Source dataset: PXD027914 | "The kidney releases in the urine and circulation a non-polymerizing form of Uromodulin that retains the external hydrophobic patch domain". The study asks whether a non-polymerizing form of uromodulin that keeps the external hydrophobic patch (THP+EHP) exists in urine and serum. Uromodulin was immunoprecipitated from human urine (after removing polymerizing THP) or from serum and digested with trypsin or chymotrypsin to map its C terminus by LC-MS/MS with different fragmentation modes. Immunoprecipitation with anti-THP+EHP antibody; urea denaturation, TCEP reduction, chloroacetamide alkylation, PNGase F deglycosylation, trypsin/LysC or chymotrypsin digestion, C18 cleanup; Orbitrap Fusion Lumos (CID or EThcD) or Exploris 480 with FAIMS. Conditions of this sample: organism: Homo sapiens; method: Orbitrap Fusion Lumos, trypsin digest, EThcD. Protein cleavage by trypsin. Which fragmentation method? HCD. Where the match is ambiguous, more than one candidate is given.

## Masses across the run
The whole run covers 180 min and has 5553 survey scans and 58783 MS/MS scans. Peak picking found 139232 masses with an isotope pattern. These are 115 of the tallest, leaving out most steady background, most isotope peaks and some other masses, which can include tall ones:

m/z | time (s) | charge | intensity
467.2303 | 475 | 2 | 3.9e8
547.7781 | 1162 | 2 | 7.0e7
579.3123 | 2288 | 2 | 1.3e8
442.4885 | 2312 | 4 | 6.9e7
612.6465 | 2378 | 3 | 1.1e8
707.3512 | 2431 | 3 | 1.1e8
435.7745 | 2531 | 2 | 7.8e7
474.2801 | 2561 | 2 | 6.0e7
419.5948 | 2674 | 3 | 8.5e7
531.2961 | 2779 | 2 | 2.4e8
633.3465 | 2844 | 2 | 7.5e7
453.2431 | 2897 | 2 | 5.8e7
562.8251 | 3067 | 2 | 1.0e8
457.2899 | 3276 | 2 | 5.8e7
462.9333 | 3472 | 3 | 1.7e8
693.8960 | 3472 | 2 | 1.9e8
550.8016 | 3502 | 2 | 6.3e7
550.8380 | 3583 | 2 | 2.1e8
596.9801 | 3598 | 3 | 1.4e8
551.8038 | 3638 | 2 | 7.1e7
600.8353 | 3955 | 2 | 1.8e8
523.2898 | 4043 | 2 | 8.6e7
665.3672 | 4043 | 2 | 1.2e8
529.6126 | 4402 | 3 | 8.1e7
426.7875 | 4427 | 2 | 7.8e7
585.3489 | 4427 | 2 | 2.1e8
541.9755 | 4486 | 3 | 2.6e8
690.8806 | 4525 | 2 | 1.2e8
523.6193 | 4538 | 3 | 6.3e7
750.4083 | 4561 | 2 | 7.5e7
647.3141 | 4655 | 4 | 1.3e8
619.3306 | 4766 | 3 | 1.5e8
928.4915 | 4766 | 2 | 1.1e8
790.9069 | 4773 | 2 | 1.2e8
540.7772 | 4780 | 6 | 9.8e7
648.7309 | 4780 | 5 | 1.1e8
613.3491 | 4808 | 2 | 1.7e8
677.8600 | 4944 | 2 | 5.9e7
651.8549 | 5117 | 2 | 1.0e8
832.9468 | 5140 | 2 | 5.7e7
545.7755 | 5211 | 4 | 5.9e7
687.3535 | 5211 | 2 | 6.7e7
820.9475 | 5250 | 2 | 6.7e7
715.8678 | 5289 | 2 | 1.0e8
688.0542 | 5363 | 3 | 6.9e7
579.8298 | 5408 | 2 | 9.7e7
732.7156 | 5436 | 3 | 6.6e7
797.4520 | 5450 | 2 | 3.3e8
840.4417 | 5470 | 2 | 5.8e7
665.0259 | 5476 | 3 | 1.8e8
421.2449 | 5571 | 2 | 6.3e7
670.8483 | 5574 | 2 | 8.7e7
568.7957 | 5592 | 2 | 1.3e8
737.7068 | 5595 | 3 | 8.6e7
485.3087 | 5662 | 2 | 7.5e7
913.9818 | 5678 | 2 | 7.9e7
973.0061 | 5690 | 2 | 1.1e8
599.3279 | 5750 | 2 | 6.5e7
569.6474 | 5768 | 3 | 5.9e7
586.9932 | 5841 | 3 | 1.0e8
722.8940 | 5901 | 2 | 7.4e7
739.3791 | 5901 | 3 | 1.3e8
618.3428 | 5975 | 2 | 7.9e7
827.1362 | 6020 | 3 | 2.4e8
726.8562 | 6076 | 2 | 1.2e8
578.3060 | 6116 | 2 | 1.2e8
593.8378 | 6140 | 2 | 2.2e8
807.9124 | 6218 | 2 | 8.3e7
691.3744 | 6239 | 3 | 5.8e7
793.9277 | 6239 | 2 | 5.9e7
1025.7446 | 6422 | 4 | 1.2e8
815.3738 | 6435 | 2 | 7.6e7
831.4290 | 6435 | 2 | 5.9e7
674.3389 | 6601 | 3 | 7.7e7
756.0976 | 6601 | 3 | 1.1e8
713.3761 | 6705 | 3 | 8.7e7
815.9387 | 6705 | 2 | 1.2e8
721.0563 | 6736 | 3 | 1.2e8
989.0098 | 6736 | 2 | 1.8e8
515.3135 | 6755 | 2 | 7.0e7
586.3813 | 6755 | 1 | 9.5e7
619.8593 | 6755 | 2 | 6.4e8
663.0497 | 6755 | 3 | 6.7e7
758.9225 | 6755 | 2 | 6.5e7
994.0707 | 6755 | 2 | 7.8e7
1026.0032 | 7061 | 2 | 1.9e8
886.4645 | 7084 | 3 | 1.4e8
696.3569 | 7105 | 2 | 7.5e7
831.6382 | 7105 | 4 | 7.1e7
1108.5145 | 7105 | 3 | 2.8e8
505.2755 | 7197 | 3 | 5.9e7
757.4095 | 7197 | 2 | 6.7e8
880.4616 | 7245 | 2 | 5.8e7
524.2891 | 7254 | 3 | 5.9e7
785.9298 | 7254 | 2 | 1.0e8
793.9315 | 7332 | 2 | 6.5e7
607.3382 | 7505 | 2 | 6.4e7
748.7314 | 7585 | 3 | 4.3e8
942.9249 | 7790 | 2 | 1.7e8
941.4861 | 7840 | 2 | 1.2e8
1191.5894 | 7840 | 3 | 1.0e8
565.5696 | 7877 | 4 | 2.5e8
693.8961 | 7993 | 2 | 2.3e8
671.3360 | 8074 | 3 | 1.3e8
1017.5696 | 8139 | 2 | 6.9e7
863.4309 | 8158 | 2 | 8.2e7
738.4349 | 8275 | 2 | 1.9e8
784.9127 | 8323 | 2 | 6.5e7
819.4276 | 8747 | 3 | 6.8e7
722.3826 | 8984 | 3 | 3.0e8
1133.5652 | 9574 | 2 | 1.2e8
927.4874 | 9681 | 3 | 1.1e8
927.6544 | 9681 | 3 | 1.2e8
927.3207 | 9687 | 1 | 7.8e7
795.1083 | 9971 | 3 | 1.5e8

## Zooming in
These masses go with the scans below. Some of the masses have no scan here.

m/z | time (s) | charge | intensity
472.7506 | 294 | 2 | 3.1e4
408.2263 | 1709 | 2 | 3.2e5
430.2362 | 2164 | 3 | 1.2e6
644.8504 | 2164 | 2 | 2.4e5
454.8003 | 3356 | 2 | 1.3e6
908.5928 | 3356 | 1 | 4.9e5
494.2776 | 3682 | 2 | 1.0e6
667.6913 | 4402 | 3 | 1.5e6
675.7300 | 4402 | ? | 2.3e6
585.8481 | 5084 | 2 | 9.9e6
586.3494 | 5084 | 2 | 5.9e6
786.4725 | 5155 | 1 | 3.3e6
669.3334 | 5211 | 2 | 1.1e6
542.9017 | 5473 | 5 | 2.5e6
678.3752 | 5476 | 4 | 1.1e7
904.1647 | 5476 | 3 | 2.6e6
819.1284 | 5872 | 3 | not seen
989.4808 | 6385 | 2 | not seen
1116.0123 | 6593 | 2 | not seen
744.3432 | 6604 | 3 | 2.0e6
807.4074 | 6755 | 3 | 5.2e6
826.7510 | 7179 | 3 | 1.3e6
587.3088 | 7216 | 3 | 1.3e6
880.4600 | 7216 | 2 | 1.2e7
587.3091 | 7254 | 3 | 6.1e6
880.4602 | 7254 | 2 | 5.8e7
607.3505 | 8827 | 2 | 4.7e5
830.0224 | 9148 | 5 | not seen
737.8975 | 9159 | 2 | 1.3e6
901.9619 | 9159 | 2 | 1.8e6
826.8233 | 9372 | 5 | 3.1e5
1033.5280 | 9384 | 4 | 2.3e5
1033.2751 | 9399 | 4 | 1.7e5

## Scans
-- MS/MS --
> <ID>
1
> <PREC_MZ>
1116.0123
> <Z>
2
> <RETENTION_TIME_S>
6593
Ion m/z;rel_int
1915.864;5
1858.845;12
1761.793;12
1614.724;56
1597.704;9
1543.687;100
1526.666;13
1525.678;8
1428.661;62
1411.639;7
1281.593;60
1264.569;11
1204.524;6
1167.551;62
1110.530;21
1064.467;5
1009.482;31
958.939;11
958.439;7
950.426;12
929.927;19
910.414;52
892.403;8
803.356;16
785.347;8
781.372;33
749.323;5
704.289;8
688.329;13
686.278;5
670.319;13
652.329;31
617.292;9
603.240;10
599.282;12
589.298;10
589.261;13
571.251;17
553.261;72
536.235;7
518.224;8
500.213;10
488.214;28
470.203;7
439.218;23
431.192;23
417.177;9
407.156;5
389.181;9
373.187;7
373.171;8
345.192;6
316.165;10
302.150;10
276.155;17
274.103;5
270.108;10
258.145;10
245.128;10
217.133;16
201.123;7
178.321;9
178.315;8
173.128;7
Fragment annotation:
- y2+, 276.155
- y3+, 439.218
- y4+, 553.261
- y5+, 652.329
- y6+, 781.372
- y7+, 910.414
- y8+, 1009.482
- y9+, 1110.530
- y10+, 1167.551
- y11+, 1281.593
- y12+, 1428.661
- y13+, 1543.687
- y14+, 1614.724
- y15+, 1761.793
- y16+, 1858.845
- y16++, 929.927
- y17+, 1915.864
- y17++, 958.439
- b2+, 201.123
- b4+, 373.171
- b6+, 617.292
- b7+, 688.329
- b8+, 803.356
- b9+, 950.426
- b10+, 1064.467
- y2-H2O+, 258.145
- y4-NH3+, 536.235
- y7-H2O+, 892.403
- y11-NH3+, 1264.569
- y12-NH3+, 1411.639
- y13-H2O+, 1525.678
- y13-NH3+, 1526.666
- y14-NH3+, 1597.704
- b6-H2O+, 599.282
- b7-H2O+, 670.319
- b8-H2O+, 785.347
- b12-H2O+, 1204.524
- a2+, 173.128
- a6+, 589.298
- PF-CO internal, 217.133
- PF internal, 245.128
- DGP internal, 270.108
- TDG internal, 274.103
- GPF internal, 302.150
- PFA internal, 316.165
- GPFA internal, 373.187
- NYE internal, 407.156
- DGPF internal, 417.177
- PFAD internal, 431.192
- y17++ iso1, 958.939
Assignment: VTDGPFADFNGTVEEVNYEK - 99%

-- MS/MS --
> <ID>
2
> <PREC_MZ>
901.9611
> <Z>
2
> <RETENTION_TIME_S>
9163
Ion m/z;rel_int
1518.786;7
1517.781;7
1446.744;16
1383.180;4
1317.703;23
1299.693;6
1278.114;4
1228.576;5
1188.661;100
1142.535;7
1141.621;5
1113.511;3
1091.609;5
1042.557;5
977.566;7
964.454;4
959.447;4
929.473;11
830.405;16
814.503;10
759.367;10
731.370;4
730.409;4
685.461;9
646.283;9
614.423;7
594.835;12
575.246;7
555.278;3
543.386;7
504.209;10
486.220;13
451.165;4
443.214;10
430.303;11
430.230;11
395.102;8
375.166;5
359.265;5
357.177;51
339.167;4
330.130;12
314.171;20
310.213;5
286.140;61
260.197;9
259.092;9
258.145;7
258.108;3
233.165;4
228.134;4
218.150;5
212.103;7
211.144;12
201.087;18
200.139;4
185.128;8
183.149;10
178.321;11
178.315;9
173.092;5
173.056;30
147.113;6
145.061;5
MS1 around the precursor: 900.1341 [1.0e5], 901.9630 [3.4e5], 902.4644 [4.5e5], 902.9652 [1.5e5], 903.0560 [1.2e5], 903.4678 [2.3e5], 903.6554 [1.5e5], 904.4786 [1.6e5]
Fragment annotation:
- y1+, 147.113
- y2+, 260.197
- y3+, 359.265
- y4+, 430.303
- y5+, 543.386
- y6+, 614.423
- y7+, 685.461
- y8+, 814.503
- y9+, 977.566
- y10+, 1091.609
- y11+, 1188.661
- y11++, 594.835
- y12+, 1317.703
- y13+, 1446.744
- y14+, 1517.781
- b1+, 173.056
- b2+, 286.140
- b3+, 357.177
- b4+, 486.220
- y12-H2O+, 1299.693
- b3-H2O+, 339.167
- a1+, 145.061
- a2+, 258.145
- AE-CO internal, 173.092
- IA internal, 185.128
- AE internal, 201.087
- PN internal, 212.103
- EE internal, 259.092
- IAE internal, 314.171
- AEE internal, 330.130
- PNY internal, 375.166
- IAEE internal, 443.214
- EPNY internal, 504.209
- PNYEA internal, 575.246
- PNYEAA internal, 646.283
- y14+ iso1, 1518.786
Assignment: [Carbamyl]-EIAEEPNYEAALAVLK - 90%

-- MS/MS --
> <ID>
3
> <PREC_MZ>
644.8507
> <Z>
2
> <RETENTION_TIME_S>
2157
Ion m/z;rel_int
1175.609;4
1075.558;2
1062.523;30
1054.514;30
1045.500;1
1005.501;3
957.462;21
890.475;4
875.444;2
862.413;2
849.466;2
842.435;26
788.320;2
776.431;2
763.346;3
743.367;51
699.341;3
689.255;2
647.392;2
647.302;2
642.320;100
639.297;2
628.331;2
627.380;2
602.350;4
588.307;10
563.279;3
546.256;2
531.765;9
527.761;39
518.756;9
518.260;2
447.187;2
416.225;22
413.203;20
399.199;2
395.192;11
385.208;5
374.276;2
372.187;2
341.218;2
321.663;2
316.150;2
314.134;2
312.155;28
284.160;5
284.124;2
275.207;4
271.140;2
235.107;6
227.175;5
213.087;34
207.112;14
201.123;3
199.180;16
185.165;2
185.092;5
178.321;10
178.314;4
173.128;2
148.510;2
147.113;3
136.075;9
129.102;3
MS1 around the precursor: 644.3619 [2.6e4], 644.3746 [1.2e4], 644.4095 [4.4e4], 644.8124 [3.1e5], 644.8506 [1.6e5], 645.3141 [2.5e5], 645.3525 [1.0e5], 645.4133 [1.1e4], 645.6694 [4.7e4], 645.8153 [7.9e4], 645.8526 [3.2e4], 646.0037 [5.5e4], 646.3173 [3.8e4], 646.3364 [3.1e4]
Fragment annotation:
- y1+, 147.113
- y2+, 275.207
- y3+, 374.276
- y5+, 647.392
- y6+, 776.431
- y7+, 890.475
- y8+, 1005.501
- y9+, 1062.523
- y9++, 531.765
- y10+, 1175.609
- y10++, 588.307
- b2+, 227.175
- y1-H2O+, 129.102
- y9-NH3+, 1045.500
- b10-NH3++, 563.279
- a2+, 199.180
Assignment: LLGDNEC[Carbamidomethyl]LVKK - 99%
Likely co-fragmented peptide: YAPDVTPEPGSR (2+, m/z 644.81): b2+ 235.107, y4+ 416.225, b4+ 447.187, b5+ 546.256, y6+ 642.320, b6+ 647.302, y7+ 743.367, y8+ 842.435, y9+ 957.462, y10+ 1054.514

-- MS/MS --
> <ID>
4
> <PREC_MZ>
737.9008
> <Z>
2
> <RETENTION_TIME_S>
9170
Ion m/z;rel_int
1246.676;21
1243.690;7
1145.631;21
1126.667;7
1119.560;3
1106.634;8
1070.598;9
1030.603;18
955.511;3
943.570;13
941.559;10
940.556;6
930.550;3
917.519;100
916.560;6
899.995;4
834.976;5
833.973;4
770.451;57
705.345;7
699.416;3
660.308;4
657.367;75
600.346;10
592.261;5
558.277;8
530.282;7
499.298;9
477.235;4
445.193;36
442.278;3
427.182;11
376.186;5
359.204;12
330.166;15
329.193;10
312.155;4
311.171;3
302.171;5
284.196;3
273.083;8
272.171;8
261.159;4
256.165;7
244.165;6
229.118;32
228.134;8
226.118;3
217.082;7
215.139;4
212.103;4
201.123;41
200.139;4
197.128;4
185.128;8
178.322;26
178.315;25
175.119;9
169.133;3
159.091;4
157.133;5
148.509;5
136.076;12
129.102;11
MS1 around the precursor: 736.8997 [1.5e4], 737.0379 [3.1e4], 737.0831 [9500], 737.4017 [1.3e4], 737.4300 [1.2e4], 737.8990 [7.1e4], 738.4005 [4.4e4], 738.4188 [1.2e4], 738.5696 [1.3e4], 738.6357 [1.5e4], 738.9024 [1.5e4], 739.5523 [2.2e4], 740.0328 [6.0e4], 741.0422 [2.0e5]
Fragment annotation:
- y1+, 175.119
- y2+, 272.171
- y3+, 329.193
- y4+, 442.278
- y5+, 499.298
- y6+, 600.346
- y7+, 657.367
- y8+, 770.451
- y9+, 917.519
- y10+, 1030.603
- y11+, 1145.631
- y12+, 1246.676
- b2+, 229.118
- b3+, 330.166
- b4+, 445.193
- b5+, 558.277
- b6+, 705.345
- b3-H2O+, 312.155
- b4-H2O+, 427.182
- a2+, 201.123
- a3+, 302.171
- a5+, 530.282
- IT-H2O internal, 197.128
- IT internal, 215.139
- TD internal, 217.082
- GLG internal, 228.134
- IF internal, 261.159
- DIF internal, 376.186
- TDIF internal, 477.235
Assignment: DITDIFLGTGLGPR - 99%

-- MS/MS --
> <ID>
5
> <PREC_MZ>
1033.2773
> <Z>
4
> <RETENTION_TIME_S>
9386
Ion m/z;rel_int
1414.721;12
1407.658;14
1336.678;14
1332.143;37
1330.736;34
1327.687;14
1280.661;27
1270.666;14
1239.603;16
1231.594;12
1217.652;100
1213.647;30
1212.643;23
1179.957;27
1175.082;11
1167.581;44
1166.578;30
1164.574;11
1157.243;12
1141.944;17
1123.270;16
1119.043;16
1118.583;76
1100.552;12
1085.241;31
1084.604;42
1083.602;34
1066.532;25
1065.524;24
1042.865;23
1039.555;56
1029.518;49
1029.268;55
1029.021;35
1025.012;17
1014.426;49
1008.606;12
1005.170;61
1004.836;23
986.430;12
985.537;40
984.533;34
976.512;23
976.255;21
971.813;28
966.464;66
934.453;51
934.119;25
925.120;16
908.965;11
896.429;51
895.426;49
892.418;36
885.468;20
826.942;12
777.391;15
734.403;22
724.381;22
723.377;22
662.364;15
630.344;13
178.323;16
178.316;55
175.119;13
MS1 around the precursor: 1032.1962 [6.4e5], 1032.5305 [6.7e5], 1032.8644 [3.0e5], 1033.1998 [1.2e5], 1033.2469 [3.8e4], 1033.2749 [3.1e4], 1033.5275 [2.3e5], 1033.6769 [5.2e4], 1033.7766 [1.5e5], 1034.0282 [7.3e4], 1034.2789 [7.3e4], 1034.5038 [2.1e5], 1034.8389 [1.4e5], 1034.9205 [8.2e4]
Fragment annotation:
- y1+, 175.119
- y6+, 662.364
- y7+, 777.391
- y8+, 892.418
- y10+, 1118.583
- y11+, 1217.652
- y12+, 1330.736
- y13++, 734.403
- y15++, 826.942
- y19+++, 724.381
- y28+++, 1039.555
- y29+++, 1085.241
- y31+++, 1141.944
- y32+++, 1179.957
- b9+, 1014.426
- b21++, 1175.082
- b22++, 1239.603
- b24++, 1332.143
- b25+++, 934.119
- b26+++, 971.813
- b27+++, 1004.836
- b21-NH3++, 1166.578
- a9+, 986.430
- parent-NH3++++, 1029.021
- b25+++ iso1, 934.453
- b27+++ iso1, 1005.170
- parent-NH3++++ iso1, 1029.268
- parent-NH3++++ iso2, 1029.518
Assignment: DDFSQNGLHPQVRPSALPFEIEGQHLVLIDDVLMSGR - 90%

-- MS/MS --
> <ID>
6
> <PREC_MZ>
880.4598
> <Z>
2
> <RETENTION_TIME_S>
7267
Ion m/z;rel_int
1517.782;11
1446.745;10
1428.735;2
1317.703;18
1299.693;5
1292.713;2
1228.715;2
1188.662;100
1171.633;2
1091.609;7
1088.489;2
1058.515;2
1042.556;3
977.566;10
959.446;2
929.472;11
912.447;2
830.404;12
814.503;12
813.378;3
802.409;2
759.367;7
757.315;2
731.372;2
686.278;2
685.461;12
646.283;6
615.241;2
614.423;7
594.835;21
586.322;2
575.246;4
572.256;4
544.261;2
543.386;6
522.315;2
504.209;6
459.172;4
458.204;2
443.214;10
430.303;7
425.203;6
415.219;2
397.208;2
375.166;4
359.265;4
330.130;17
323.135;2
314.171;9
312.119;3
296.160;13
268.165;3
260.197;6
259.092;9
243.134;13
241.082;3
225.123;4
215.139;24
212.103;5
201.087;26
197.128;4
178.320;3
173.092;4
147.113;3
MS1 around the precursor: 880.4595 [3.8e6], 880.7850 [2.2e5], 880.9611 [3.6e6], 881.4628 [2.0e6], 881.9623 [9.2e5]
Compared with scan 2, the neutral mass is about 43.00 Da lighter. The peaks in common include that scan's y8+, y9+, y10+, y11+, y11++, y12+, y13+ and y14+. Shifted by that mass: scan 2's b2+ to 243.134, b3+ to 314.171, b4+ to 443.214.
Fragment annotation:
- y1+, 147.113
- y2+, 260.197
- y3+, 359.265
- y4+, 430.303
- y5+, 543.386
- y6+, 614.423
- y7+, 685.461
- y8+, 814.503
- y9+, 977.566
- y10+, 1091.609
- y11+, 1188.662
- y11++, 594.835
- y12+, 1317.703
- y13+, 1446.745
- y14+, 1517.782
- b2+, 243.134
- b3+, 314.171
- b4+, 443.214
- b5+, 572.256
- y11-NH3+, 1171.633
- y11-NH3++, 586.322
- y12-H2O+, 1299.693
- y13-H2O+, 1428.735
- b2-H2O+, 225.123
- b3-H2O+, 296.160
- b4-H2O+, 425.203
- a2+, 215.139
- a4+, 415.219
- a5+, 544.261
- AE-CO internal, 173.092
- AE internal, 201.087
- PN internal, 212.103
- EE-H2O internal, 241.082
- EE internal, 259.092
- AEE-H2O internal, 312.119
- AEE internal, 330.130
- PNY internal, 375.166
- EPNY internal, 504.209
- PNYEA internal, 575.246
- PNYEAA internal, 646.283
Assignment: EIAEEPNYEAALAVLK - 99%

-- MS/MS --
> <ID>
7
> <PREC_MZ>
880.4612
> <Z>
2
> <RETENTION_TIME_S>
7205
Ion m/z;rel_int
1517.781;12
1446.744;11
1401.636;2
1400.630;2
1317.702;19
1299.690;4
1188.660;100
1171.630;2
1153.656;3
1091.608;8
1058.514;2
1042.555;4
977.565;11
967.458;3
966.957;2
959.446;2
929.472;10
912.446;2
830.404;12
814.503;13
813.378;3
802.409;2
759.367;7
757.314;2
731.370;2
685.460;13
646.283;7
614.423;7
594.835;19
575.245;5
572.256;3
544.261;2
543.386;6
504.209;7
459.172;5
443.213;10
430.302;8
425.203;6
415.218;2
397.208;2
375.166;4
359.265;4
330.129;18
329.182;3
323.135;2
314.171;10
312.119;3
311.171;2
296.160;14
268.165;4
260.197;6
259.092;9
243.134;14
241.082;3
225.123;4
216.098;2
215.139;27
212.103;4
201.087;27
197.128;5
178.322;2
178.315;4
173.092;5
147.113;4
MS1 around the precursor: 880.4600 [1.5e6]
Same precursor as scan 6. The peaks in common include scan 6's y8+, y9+, y10+, y11+, y11++, y12+, y13+ and y14+.
Fragment annotation:
- y1+, 147.113
- y2+, 260.197
- y3+, 359.265
- y4+, 430.302
- y5+, 543.386
- y6+, 614.423
- y7+, 685.460
- y8+, 814.503
- y9+, 977.565
- y10+, 1091.608
- y11+, 1188.660
- y11++, 594.835
- y12+, 1317.702
- y13+, 1446.744
- y14+, 1517.781
- b2+, 243.134
- b3+, 314.171
- b4+, 443.213
- b5+, 572.256
- y11-NH3+, 1171.630
- y12-H2O+, 1299.690
- b2-H2O+, 225.123
- b3-H2O+, 296.160
- b4-H2O+, 425.203
- a2+, 215.139
- a4+, 415.218
- a5+, 544.261
- AE-CO internal, 173.092
- AE internal, 201.087
- PN internal, 212.103
- EE-H2O internal, 241.082
- EE internal, 259.092
- AEE-H2O internal, 312.119
- AEE internal, 330.129
- PNY internal, 375.166
- EPNY internal, 504.209
- PNYEA internal, 575.245
- PNYEAA internal, 646.283
Assignment: EIAEEPNYEAALAVLK - 99%

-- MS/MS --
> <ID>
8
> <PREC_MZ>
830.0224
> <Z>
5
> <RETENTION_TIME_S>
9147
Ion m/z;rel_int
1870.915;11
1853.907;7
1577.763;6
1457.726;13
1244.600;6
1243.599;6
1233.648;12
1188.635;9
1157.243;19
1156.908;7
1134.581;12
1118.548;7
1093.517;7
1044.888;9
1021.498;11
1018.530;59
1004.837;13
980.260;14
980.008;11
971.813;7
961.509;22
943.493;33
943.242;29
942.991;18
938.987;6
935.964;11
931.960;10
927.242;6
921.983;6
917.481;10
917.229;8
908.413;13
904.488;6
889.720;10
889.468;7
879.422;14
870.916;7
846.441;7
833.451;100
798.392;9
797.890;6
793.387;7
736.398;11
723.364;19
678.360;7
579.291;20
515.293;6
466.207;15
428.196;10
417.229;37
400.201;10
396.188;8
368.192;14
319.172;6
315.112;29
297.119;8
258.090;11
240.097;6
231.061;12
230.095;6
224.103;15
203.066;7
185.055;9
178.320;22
Relative to scan 5, this peptide measures about 16.00 Da heavier. Shared peaks include that scan's b26+++ and b27+++. Moved by the same mass: that scan's y6+ to 678.360, y7+ to 793.387, y8+ to 908.413, y10+ to 1134.581, y11+ to 1233.648.
Fragment annotation:
- y3+, 319.172
- y4+, 466.207
- y5+, 579.291
- y6+, 678.360
- y7+, 793.387
- y8+, 908.413
- y9+, 1021.498
- y10+, 1134.581
- y11+, 1233.648
- y28+++, 1044.888
- b2+, 231.061
- b17++, 931.960
- b20++, 1118.548
- b26+++, 971.813
- b27+++, 1004.837
- b31+++, 1156.908
- y5-CH4SO+, 515.293
- a2+, 203.066
- b31+++ iso1, 1157.243
Assignment: DDFSQNGLHPQVRPSALPFEIEGQHLVLIDDVLM[Oxidation]SGR - 90%

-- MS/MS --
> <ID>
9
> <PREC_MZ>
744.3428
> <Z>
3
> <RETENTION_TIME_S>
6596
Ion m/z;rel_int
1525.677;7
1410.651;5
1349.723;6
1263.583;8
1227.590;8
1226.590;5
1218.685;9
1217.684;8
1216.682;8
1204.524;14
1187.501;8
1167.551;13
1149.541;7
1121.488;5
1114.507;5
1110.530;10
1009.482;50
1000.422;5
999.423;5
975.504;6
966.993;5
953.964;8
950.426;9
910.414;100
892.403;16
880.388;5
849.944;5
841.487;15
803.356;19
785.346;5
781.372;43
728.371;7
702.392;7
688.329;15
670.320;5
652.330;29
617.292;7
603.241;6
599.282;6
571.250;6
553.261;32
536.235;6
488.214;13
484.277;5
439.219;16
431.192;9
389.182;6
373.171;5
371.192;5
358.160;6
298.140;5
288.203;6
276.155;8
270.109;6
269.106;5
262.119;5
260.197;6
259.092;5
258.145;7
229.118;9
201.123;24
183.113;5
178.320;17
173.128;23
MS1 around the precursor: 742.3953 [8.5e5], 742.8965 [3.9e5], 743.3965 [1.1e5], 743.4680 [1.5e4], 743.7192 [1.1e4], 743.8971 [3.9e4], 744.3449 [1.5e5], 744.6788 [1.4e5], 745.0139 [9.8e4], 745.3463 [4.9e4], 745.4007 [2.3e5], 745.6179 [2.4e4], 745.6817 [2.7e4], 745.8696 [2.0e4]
Same neutral mass as scan 1, at another charge and at about the same time. Recurring here: scan 1's y3+, y4+, y5+, y6+, y7+, y8+, y9+ and y10+.
Fragment annotation:
- y2+, 276.155
- y3+, 439.219
- y4+, 553.261
- y5+, 652.330
- y6+, 781.372
- y7+, 910.414
- y8+, 1009.482
- y9+, 1110.530
- y10+, 1167.551
- b2+, 201.123
- b4+, 373.171
- b6+, 617.292
- b7+, 688.329
- b8+, 803.356
- b9+, 950.426
- b11+, 1121.488
- y2-H2O+, 258.145
- y4-NH3+, 536.235
- y7-H2O+, 892.403
- y10-H2O+, 1149.541
- y11-H2O+, 1263.583
- y12-H2O+, 1410.651
- y13-H2O+, 1525.677
- b2-H2O+, 183.113
- b3-H2O+, 298.140
- b6-H2O+, 599.282
- b7-H2O+, 670.320
- b8-H2O+, 785.346
- b12-H2O+, 1204.524
- a2+, 173.128
- VE internal, 229.118
- EE internal, 259.092
- FN internal, 262.119
- DGP internal, 270.109
- VEE internal, 358.160
- PFAD internal, 431.192
Assignment: VTDGPFADFNGTVEEVNYEK - 99%

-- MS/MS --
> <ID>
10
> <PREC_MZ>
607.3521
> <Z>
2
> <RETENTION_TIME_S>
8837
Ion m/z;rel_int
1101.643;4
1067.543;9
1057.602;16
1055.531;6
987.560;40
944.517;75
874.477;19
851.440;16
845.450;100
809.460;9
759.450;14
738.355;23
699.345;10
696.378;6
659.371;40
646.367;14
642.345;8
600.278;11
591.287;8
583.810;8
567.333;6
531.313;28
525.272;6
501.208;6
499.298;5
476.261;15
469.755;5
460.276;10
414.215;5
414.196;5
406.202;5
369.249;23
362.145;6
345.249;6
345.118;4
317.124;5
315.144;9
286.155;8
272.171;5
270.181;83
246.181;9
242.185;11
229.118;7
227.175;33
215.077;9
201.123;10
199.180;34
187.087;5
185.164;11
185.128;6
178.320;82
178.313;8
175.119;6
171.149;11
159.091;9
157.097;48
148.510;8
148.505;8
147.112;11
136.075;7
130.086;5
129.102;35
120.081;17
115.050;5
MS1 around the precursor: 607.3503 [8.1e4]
Fragment annotation:
- y1+, 147.112
- y2+, 246.181
- y3+, 345.249
- y4+, 460.276
- y5+, 531.313
- y6+, 659.371
- y7+, 845.450
- y8+, 944.517
- y9+, 1057.602
- b1+, 157.097
- b2+, 270.181
- b3+, 369.249
- y1-NH3+, 130.086
- y6-NH3+, 642.345
- b7-H2O+, 851.440
- a1+, 129.102
- a2+, 242.185
- VW internal, 286.155
- WQ internal, 315.144
- QADV internal, 414.196
- VWQ internal, 414.215
- WQAD internal, 501.208
- imm. W, 159.091
Assignment: [Carbamyl]-LIVWQADVVK - 85%

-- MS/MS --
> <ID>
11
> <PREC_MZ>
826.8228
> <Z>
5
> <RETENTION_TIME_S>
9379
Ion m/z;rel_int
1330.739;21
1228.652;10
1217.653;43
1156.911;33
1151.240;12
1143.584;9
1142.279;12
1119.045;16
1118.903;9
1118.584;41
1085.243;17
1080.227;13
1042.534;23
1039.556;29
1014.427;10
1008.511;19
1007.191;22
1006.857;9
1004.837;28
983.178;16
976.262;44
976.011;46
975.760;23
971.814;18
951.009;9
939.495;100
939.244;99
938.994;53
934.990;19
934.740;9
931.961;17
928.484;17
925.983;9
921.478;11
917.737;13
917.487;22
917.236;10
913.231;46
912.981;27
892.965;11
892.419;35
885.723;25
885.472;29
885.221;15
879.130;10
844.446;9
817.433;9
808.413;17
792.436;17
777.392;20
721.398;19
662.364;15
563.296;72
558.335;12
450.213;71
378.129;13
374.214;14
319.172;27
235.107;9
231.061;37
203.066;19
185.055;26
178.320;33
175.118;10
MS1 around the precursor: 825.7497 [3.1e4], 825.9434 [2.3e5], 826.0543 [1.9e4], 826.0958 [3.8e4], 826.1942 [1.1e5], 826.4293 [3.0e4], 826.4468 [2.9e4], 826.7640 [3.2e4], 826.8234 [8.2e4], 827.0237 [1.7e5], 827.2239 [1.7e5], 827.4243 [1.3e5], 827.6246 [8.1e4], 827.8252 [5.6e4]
The same neutral mass as scan 5, in a different charge state and at about the same time. Recurring here: scan 5's y6+, y7+, y8+, y10+, y11+, y12+, y28+++ and y29+++.
Fragment annotation:
- y1+, 175.118
- y3+, 319.172
- y4+, 450.213
- y5+, 563.296
- y6+, 662.364
- y7+, 777.392
- y8+, 892.419
- y10+, 1118.584
- y11+, 1217.653
- y12+, 1330.739
- y28+++, 1039.556
- y29+++, 1085.243
- b2+, 231.061
- b3+, 378.129
- b9+, 1014.427
- b17++, 931.961
- b26+++, 971.814
- b27+++, 1004.837
- b28+++, 1042.534
- b29+++, 1080.227
- b31+++, 1156.911
- y17-H2O++, 938.994
- y17-NH3++, 939.495
- a2+, 203.066
- FS internal, 235.107
Assignment: DDFSQNGLHPQVRPSALPFEIEGQHLVLIDDVLMSGR - 90%

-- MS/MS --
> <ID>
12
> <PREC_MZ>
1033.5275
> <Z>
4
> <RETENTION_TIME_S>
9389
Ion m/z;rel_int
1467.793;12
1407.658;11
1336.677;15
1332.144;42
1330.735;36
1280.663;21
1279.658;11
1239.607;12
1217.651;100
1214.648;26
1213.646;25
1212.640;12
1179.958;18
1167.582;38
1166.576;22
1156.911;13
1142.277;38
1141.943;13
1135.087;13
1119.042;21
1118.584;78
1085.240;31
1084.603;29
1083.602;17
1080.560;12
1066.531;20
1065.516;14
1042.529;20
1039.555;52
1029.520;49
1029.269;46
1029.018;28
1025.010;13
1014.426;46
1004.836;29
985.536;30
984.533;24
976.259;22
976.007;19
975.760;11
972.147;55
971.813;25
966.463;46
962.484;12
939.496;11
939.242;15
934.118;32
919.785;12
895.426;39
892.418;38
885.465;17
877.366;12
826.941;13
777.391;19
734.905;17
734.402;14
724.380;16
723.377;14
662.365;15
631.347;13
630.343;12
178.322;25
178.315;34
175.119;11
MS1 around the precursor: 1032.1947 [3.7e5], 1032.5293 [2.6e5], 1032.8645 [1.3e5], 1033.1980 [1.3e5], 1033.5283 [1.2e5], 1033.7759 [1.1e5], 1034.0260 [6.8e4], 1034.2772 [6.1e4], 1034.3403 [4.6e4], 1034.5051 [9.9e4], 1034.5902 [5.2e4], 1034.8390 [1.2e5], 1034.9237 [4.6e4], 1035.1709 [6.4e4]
Fragment annotation:
- y1+, 175.119
- y6+, 662.365
- y7+, 777.391
- y8+, 892.418
- y10+, 1118.584
- y11+, 1217.651
- y12+, 1330.735
- y13+, 1467.793
- y13++, 734.402
- y15++, 826.941
- y19+++, 724.380
- y28+++, 1039.555
- y29+++, 1085.240
- y31+++, 1141.943
- y32+++, 1179.958
- y35++++, 975.760
- b8+, 877.366
- b9+, 1014.426
- b22++, 1239.607
- b24++, 1332.144
- b25+++, 934.118
- b26+++, 971.813
- b27+++, 1004.836
- b28+++, 1042.529
- b31+++, 1156.911
- y17-NH3++, 939.496
- b21-NH3++, 1166.576
- parent-NH3++++, 1029.018
- y13++ iso1, 734.905
- b26+++ iso1, 972.147
- y35++++ iso1, 976.007
- y35++++ iso2, 976.259
- parent-NH3++++ iso1, 1029.269
- parent-NH3++++ iso2, 1029.520
- y31+++ iso1, 1142.277
Assignment: DDFSQNGLHPQVRPSALPFEIEGQHLVLIDDVLMSGR via the M+1 peak - 90%

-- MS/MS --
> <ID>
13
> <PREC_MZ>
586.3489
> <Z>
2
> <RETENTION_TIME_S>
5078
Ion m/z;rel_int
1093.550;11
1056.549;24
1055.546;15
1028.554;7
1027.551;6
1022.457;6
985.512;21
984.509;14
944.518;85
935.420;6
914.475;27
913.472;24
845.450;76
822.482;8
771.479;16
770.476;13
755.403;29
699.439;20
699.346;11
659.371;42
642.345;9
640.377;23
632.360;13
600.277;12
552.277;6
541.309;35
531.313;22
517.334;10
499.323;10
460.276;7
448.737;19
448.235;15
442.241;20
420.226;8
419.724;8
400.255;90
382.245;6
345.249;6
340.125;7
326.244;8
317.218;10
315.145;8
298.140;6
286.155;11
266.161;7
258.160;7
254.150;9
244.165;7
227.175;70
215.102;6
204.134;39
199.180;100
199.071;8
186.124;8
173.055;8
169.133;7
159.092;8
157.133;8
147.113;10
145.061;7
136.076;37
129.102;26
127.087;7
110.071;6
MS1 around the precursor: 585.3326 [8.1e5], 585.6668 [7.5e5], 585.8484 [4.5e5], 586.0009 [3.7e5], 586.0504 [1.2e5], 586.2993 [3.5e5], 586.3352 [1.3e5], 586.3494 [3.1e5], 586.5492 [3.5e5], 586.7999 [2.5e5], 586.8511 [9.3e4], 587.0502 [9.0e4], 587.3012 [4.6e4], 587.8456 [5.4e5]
Fragment annotation:
- y1+, 147.113
- y3+, 345.249
- y4+, 460.276
- y5+, 531.313
- y5++, 266.161
- y6+, 659.371
- y7+, 845.450
- y8+, 944.518
- b2+, 227.175
- b3+, 326.244
- b5+, 640.377
- y1-H2O+, 129.102
- y6-NH3+, 642.345
- a2+, 199.180
- imm. W, 159.092
Assignment: LIVWQADVVK via the M+1 peak - 99%

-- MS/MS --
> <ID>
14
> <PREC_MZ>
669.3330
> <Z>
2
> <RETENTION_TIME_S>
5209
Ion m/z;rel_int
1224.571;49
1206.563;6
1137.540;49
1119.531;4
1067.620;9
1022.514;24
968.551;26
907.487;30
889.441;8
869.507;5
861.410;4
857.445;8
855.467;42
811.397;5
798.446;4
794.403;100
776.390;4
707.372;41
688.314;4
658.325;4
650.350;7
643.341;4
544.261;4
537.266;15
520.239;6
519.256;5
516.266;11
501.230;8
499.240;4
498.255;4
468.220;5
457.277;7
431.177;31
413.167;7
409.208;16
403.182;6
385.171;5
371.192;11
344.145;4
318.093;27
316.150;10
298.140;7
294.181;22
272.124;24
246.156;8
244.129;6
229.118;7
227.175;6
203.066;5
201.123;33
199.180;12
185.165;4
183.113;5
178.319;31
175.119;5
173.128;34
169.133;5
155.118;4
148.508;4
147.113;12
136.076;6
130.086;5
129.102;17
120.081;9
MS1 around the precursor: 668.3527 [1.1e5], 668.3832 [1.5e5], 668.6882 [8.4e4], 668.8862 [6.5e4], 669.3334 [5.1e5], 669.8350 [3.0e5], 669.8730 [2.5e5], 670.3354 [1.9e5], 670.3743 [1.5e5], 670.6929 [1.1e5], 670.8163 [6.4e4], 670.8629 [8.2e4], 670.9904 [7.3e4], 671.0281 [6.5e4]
Fragment annotation: no ion series assigned
Assignment: none found
A peptide near this m/z would explain some peaks: DGVVLGQPVLDAR (2+, m/z 669.87): y1+ 175.119, y2+ 246.156, b3+ 272.124, b4+ 371.192, y7+ 798.446, y8+ 855.467, y9+ 968.551, y10+ 1067.620

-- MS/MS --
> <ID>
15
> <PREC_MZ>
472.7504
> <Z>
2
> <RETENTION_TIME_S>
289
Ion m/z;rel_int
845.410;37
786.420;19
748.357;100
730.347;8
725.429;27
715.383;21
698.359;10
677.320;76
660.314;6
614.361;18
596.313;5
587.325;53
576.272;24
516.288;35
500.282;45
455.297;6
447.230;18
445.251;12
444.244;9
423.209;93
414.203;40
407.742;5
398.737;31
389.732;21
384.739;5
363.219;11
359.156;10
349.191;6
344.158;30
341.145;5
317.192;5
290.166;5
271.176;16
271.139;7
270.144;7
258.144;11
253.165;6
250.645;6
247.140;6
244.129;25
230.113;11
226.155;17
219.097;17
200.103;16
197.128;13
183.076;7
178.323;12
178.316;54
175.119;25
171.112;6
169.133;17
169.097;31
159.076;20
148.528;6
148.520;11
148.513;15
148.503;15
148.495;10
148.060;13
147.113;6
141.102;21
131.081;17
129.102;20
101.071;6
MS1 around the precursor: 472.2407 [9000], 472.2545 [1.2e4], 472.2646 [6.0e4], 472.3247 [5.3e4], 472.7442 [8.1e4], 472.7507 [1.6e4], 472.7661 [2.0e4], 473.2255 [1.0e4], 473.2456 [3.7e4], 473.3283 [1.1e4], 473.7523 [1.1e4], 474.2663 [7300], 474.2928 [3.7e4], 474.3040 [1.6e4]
Fragment annotation:
- y1+, 175.119
- y3+, 317.192
- y4+, 445.251
- y5+, 516.288
- y6+, 587.325
- y7+, 715.383
- y8+, 786.420
- b2+, 159.076
- b3+, 230.113
- y7-NH3+, 698.359
- b4-NH3+, 341.145
- a2+, 131.081
- imm. Q, 101.071
Assignment: SAAQAAQAAR - 99%

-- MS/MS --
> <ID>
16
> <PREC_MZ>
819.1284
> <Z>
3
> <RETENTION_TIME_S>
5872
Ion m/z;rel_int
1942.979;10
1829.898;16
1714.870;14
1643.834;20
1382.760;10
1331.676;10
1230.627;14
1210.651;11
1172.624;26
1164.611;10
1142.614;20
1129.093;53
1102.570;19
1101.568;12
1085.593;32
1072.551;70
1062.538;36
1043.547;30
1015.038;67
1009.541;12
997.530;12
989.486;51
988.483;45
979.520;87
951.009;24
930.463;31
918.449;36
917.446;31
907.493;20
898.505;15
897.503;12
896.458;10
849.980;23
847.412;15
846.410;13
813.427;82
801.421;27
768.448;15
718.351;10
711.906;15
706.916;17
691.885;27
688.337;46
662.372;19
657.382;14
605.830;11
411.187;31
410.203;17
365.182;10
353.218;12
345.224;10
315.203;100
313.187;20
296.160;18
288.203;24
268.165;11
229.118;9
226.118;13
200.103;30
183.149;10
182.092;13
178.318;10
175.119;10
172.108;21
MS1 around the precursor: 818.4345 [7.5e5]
Fragment annotation:
- y1+, 175.119
- y2+, 288.203
- y3+, 345.224
- y7+, 688.337
- y8+, 801.421
- y9+, 930.463
- y10+, 1043.547
- y11+, 1142.614
- b4+, 353.218
- b13++, 657.382
- b14++, 706.916
- y13-NH3++, 662.372
- y18-H2O++, 951.009
- a2+, 183.149
Assignment: LPAALATHKPDVVVIELGGNDGLR - 90%
Likely co-fragmented peptide: AKPAVTESLPQTGAIAAQEWDIR (3+, m/z 818.10): y5+ 718.351, y6+ 846.410, b9+ 897.503, y7+ 917.446, y8+ 988.483, y9+ 1101.568

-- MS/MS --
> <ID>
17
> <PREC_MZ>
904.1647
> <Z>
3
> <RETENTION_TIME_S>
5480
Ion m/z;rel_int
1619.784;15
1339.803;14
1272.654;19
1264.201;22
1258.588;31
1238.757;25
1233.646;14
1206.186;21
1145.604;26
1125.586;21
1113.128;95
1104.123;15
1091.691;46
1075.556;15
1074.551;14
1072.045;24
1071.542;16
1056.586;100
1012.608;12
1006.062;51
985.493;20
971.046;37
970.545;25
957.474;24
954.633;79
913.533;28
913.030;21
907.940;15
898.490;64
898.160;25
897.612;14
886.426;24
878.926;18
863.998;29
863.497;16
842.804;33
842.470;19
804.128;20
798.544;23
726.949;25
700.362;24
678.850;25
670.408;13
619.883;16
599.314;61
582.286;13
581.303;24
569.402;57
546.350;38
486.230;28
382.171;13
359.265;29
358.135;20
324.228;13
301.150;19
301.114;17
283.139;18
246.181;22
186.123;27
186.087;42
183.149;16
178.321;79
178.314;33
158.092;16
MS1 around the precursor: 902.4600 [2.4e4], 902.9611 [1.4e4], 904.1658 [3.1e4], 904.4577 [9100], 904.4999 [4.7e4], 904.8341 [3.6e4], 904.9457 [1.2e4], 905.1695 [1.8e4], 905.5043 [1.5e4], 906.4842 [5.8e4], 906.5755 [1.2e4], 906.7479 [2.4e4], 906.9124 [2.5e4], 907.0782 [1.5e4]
Fragment annotation:
- y2+, 246.181
- y3+, 359.265
- y5+, 569.402
- y7+, 798.544
- y8+, 897.612
- y9+, 954.633
- y10+, 1091.691
- y10++, 546.350
- y11+, 1238.757
- y11++, 619.883
- y12+, 1339.803
- y12++, 670.408
- y13++, 726.949
- y16++, 863.497
- y17++, 913.030
- y18++, 970.545
- y19++, 1006.062
- y20++, 1056.586
- y21++, 1113.128
- y23+++, 804.128
- y24+++, 842.470
- b2+, 186.087
- b3+, 301.114
- b4+, 358.135
- b5+, 486.230
- b6+, 599.314
- b7+, 700.362
- b9+, 886.426
- b10+, 985.493
- b13+, 1258.588
- b16+, 1619.784
- b17++, 878.926
- b21++, 1071.542
- y21-H2O++, 1104.123
- b6-H2O+, 581.303
- b6-NH3+, 582.286
- a2+, 158.092
- parent-H2O+++, 898.160
- parent-NH3+++, 898.490
- GK internal, 186.123
- DGK internal, 301.150
- PIL internal, 324.228
- y24+++ iso1, 842.804
- y16++ iso1, 863.998
- y17++ iso1, 913.533
- y18++ iso1, 971.046
- b21++ iso1, 1072.045
Assignment: NADGKLTADVTGDLTFHGVTKPILVK - 99%

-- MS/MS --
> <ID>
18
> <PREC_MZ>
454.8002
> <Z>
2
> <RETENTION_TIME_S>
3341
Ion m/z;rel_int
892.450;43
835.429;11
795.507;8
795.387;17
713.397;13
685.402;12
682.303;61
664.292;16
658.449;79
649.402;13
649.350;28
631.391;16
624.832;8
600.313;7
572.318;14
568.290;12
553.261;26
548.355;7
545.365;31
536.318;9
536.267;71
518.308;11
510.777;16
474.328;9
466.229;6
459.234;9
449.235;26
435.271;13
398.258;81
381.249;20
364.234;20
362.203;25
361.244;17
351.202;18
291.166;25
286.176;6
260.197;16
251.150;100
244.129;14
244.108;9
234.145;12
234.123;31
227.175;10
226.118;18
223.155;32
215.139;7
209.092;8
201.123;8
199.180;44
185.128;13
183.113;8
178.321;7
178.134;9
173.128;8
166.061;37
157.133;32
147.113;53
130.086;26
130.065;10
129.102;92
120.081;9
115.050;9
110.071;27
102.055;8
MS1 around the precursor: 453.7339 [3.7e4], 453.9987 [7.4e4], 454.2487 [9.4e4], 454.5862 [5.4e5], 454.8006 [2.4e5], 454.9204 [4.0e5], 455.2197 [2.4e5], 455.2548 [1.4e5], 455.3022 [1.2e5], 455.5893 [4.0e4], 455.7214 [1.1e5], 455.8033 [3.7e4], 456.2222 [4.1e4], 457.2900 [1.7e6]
Fragment annotation:
- y1+, 147.113
- y2+, 260.197
- y3+, 361.244
- y4+, 474.328
- y5+, 545.365
- y6+, 658.449
- y7+, 795.507
- y7++, 398.258
- b2+, 251.150
- b3+, 364.234
- b4+, 435.271
- b5+, 548.355
- b6+, 649.402
- y1-H2O+, 129.102
- y1-NH3+, 130.086
- b6-H2O+, 631.391
- a2+, 223.155
- ALT internal, 286.176
- imm. H, 110.071
Assignment: LHLALTLK - 99%
Likely co-fragmented peptide: LLDKGWLSSAGSK (3+, m/z 454.59): b2+ 227.175, y2+ 234.145, y3+ 291.166, y4+ 362.203, y5+ 449.235, y6+ 536.267, y7+ 649.350, b6+ 713.397, y8+ 835.429, y9+ 892.450

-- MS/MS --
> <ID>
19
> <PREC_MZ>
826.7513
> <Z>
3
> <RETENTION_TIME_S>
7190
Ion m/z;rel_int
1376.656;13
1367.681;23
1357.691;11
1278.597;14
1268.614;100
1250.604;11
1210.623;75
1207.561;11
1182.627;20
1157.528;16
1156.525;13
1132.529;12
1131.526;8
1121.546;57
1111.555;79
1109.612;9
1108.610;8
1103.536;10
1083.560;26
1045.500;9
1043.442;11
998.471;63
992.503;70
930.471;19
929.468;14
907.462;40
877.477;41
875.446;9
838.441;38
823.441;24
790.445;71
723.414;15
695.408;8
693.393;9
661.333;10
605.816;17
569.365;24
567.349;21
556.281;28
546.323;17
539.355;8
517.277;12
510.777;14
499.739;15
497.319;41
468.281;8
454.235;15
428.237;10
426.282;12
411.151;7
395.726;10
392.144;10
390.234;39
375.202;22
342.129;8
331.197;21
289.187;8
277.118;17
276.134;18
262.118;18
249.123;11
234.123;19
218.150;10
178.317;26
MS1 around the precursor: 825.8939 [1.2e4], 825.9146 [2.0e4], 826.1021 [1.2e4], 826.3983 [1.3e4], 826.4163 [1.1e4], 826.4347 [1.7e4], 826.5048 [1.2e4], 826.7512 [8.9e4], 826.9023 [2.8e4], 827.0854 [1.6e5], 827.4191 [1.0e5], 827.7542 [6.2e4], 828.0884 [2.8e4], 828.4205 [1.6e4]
Fragment annotation:
- y2+, 218.150
- y3+, 289.187
- y4+, 390.234
- y6+, 546.323
- y7+, 693.393
- y8+, 790.445
- y8++, 395.726
- y9+, 877.477
- y10+, 992.503
- y11+, 1121.546
- y12+, 1268.614
- y13+, 1367.681
- b4+, 426.282
- b5+, 497.319
- b7+, 723.414
- b8+, 838.441
- b9+, 998.471
- b9++, 499.739
- b10+, 1111.555
- b10++, 556.281
- b11+, 1210.623
- b11++, 605.816
- b12+, 1357.691
- y11-H2O+, 1103.536
- y12-H2O+, 1250.604
- a10+, 1083.560
- a11+, 1182.627
- FE-CO internal, 249.123
- FE internal, 277.118
- PED internal, 342.129
- FED internal, 392.144
Assignment: RLGVAPEDC[Carbamidomethyl]LVFEDSPFGVTAAK - 99%

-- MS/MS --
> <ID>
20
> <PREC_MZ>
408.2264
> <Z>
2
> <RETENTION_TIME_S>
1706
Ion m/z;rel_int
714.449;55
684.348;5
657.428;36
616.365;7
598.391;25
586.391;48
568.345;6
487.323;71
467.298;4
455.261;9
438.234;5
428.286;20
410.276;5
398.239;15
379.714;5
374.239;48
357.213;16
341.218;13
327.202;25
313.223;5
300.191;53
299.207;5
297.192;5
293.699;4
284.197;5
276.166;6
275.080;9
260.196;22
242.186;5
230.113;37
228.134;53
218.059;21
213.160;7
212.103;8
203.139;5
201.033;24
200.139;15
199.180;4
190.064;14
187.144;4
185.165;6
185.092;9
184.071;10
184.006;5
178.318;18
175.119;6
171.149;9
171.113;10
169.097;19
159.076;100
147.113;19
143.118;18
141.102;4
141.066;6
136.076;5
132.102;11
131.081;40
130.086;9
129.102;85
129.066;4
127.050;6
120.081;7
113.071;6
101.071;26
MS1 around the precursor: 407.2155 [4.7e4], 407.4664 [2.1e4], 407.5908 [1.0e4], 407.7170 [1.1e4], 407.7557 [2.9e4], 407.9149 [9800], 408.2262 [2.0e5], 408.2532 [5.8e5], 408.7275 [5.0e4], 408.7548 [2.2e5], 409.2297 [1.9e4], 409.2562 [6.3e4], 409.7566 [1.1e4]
Fragment annotation:
- y1+, 132.102
- y2+, 203.139
- y3+, 300.191
- y4+, 428.286
- y6+, 598.391
- y7++, 379.714
- b2+, 218.059
- b3+, 275.080
- b7+, 684.348
- y4-H2O+, 410.276
- a2+, 190.064
Assignment: GC[Carbamidomethyl]GIKPAL - 75% or GC[Carbamidomethyl]GLKPAI - 10%
Likely co-fragmented peptide: TGAVINIK (2+, m/z 408.25): y1+ 147.113, b2+ 159.076, b3+ 230.113, y2+ 260.196, y3+ 374.239, y4+ 487.323, y5+ 586.391, y6+ 657.428, y7+ 714.449

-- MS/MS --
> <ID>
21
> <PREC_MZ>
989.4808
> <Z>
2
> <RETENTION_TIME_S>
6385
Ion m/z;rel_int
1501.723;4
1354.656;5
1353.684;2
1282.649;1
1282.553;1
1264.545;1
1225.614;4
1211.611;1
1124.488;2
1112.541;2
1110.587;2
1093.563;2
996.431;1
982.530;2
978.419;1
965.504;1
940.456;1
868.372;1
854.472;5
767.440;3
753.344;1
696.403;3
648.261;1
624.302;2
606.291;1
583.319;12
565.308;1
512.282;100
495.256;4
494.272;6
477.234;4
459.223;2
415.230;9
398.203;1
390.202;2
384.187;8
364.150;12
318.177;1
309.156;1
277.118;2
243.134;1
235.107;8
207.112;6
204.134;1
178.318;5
Fragment annotation:
- y2+, 204.134
- y3+, 318.177
- y4+, 415.230
- y5+, 512.282
- y6+, 583.319
- y7+, 696.403
- y8+, 767.440
- y9+, 854.472
- y10+, 982.530
- y11+, 1110.587
- y12+, 1225.614
- y13+, 1354.656
- y14+, 1501.723
- b2+, 235.107
- b3+, 364.150
- b4+, 477.234
- b5+, 624.302
- b6+, 753.344
- b7+, 868.372
- b8+, 996.431
- b9+, 1124.488
- b11+, 1282.553
- y4-NH3+, 398.203
- y5-NH3+, 495.256
- y10-NH3+, 965.504
- y11-NH3+, 1093.563
- b4-H2O+, 459.223
- b5-H2O+, 606.291
- b8-H2O+, 978.419
- b11-H2O+, 1264.545
- a2+, 207.112
- EL internal, 243.134
- FE internal, 277.118
- PPN internal, 309.156
- FEL internal, 390.202
Assignment: SFELFEDQQSALAPPNGK - 99%

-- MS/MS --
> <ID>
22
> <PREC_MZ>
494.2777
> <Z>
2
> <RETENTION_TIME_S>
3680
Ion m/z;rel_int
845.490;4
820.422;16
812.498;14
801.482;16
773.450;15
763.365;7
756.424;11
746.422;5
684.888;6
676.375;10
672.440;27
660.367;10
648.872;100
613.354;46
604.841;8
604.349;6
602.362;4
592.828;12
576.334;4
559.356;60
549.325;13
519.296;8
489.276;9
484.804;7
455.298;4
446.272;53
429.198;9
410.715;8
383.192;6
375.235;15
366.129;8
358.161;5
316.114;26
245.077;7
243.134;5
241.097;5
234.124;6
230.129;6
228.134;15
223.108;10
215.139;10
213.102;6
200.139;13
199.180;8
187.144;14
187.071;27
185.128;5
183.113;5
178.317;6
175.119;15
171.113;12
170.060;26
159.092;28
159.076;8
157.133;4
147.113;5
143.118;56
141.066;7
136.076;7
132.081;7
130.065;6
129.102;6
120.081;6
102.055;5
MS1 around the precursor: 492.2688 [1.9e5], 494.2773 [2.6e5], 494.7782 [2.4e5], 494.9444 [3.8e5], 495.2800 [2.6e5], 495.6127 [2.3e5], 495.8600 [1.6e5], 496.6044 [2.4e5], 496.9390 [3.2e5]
Fragment annotation:
- y1+, 175.119
- y3+, 375.235
- y4+, 446.272
- y5+, 559.356
- y6+, 672.440
- y7+, 801.482
- b2+, 187.071
- b3+, 316.114
- b4+, 429.198
- a2+, 159.076
- DEL internal, 358.161
- imm. E, 102.055
Assignment: ADELIASLR - 99%

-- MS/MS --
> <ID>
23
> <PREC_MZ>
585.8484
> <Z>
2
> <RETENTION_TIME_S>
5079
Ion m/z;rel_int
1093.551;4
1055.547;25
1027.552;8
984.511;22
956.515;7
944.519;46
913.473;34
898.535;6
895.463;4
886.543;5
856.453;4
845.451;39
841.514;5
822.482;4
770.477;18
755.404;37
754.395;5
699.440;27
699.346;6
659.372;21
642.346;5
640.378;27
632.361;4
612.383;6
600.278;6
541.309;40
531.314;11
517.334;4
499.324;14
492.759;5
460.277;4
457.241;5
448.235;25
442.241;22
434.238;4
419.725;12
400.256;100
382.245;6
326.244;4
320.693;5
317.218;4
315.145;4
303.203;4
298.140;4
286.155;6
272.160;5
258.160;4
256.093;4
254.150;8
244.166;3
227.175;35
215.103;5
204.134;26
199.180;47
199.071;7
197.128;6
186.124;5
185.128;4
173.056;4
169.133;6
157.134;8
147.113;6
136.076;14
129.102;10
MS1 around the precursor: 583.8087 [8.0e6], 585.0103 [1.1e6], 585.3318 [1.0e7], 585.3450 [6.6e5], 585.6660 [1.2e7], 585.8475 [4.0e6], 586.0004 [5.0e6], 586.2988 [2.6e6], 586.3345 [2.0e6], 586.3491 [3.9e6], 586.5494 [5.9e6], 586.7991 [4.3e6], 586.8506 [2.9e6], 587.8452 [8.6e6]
Compared with scan 10, this peptide measures about 43.01 Da lighter. The peaks in common include scan 10's y1+, y4+, y5+, y6+, y7+ and y8+. Moved by the same mass: scan 10's b2+ to 227.175, b3+ to 326.244.
Fragment annotation:
- y1+, 147.113
- y4+, 460.277
- y5+, 531.314
- y6+, 659.372
- y7+, 845.451
- y8+, 944.519
- b2+, 227.175
- b3+, 326.244
- b5+, 640.378
- y1-H2O+, 129.102
- y6-NH3+, 642.346
- a2+, 199.180
- a5+, 612.383
Assignment: LIVWQADVVK - 99%
Likely co-fragmented peptide: RGLDVVDTGAAISVPVGK (3+, m/z 585.33): y2+ 204.134, y3+ 303.203, y4+ 400.256, b4+ 442.241, y5+ 499.324, b5+ 541.309, y7+ 699.440, b7+ 755.404, y8+ 770.477, y9+ 841.514, b8+ 856.453, y10+ 898.535, b9+ 913.473, b10+ 984.511, b11+ 1055.547

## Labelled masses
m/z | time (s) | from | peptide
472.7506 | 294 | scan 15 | SAAQAAQAAR
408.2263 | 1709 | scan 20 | GC[Carbamidomethyl]GIKPAL (I or L uncertain)
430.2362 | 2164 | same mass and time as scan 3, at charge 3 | LLGDNEC[Carbamidomethyl]LVKK
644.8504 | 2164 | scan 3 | LLGDNEC[Carbamidomethyl]LVKK
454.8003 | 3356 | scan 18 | LHLALTLK
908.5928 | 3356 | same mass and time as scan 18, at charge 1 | LHLALTLK
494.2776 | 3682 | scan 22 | ADELIASLR
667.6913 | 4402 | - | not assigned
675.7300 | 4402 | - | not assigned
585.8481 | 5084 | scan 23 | LIVWQADVVK
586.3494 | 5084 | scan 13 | LIVWQADVVK via the M+1 peak
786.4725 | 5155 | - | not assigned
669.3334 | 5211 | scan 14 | not assigned
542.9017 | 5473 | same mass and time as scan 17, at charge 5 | NADGKLTADVTGDLTFHGVTKPILVK
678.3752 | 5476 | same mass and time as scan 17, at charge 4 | NADGKLTADVTGDLTFHGVTKPILVK
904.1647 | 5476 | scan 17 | NADGKLTADVTGDLTFHGVTKPILVK
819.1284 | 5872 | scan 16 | LPAALATHKPDVVVIELGGNDGLR
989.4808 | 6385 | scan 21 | SFELFEDQQSALAPPNGK
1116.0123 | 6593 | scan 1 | VTDGPFADFNGTVEEVNYEK
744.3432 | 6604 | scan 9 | VTDGPFADFNGTVEEVNYEK
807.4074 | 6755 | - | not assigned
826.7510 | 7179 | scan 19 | RLGVAPEDC[Carbamidomethyl]LVFEDSPFGVTAAK
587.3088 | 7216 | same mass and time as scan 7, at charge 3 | EIAEEPNYEAALAVLK
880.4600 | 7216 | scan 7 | EIAEEPNYEAALAVLK
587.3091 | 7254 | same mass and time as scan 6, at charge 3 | EIAEEPNYEAALAVLK
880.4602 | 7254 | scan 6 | EIAEEPNYEAALAVLK
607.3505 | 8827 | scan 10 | [Carbamyl]-LIVWQADVVK
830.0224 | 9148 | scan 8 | DDFSQNGLHPQVRPSALPFEIEGQHLVLIDDVLM[Oxidation]SGR
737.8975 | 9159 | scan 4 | DITDIFLGTGLGPR
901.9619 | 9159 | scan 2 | [Carbamyl]-EIAEEPNYEAALAVLK
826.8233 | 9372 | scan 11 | DDFSQNGLHPQVRPSALPFEIEGQHLVLIDDVLMSGR
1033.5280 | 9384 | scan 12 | DDFSQNGLHPQVRPSALPFEIEGQHLVLIDDVLMSGR via the M+1 peak
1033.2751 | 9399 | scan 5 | DDFSQNGLHPQVRPSALPFEIEGQHLVLIDDVLMSGR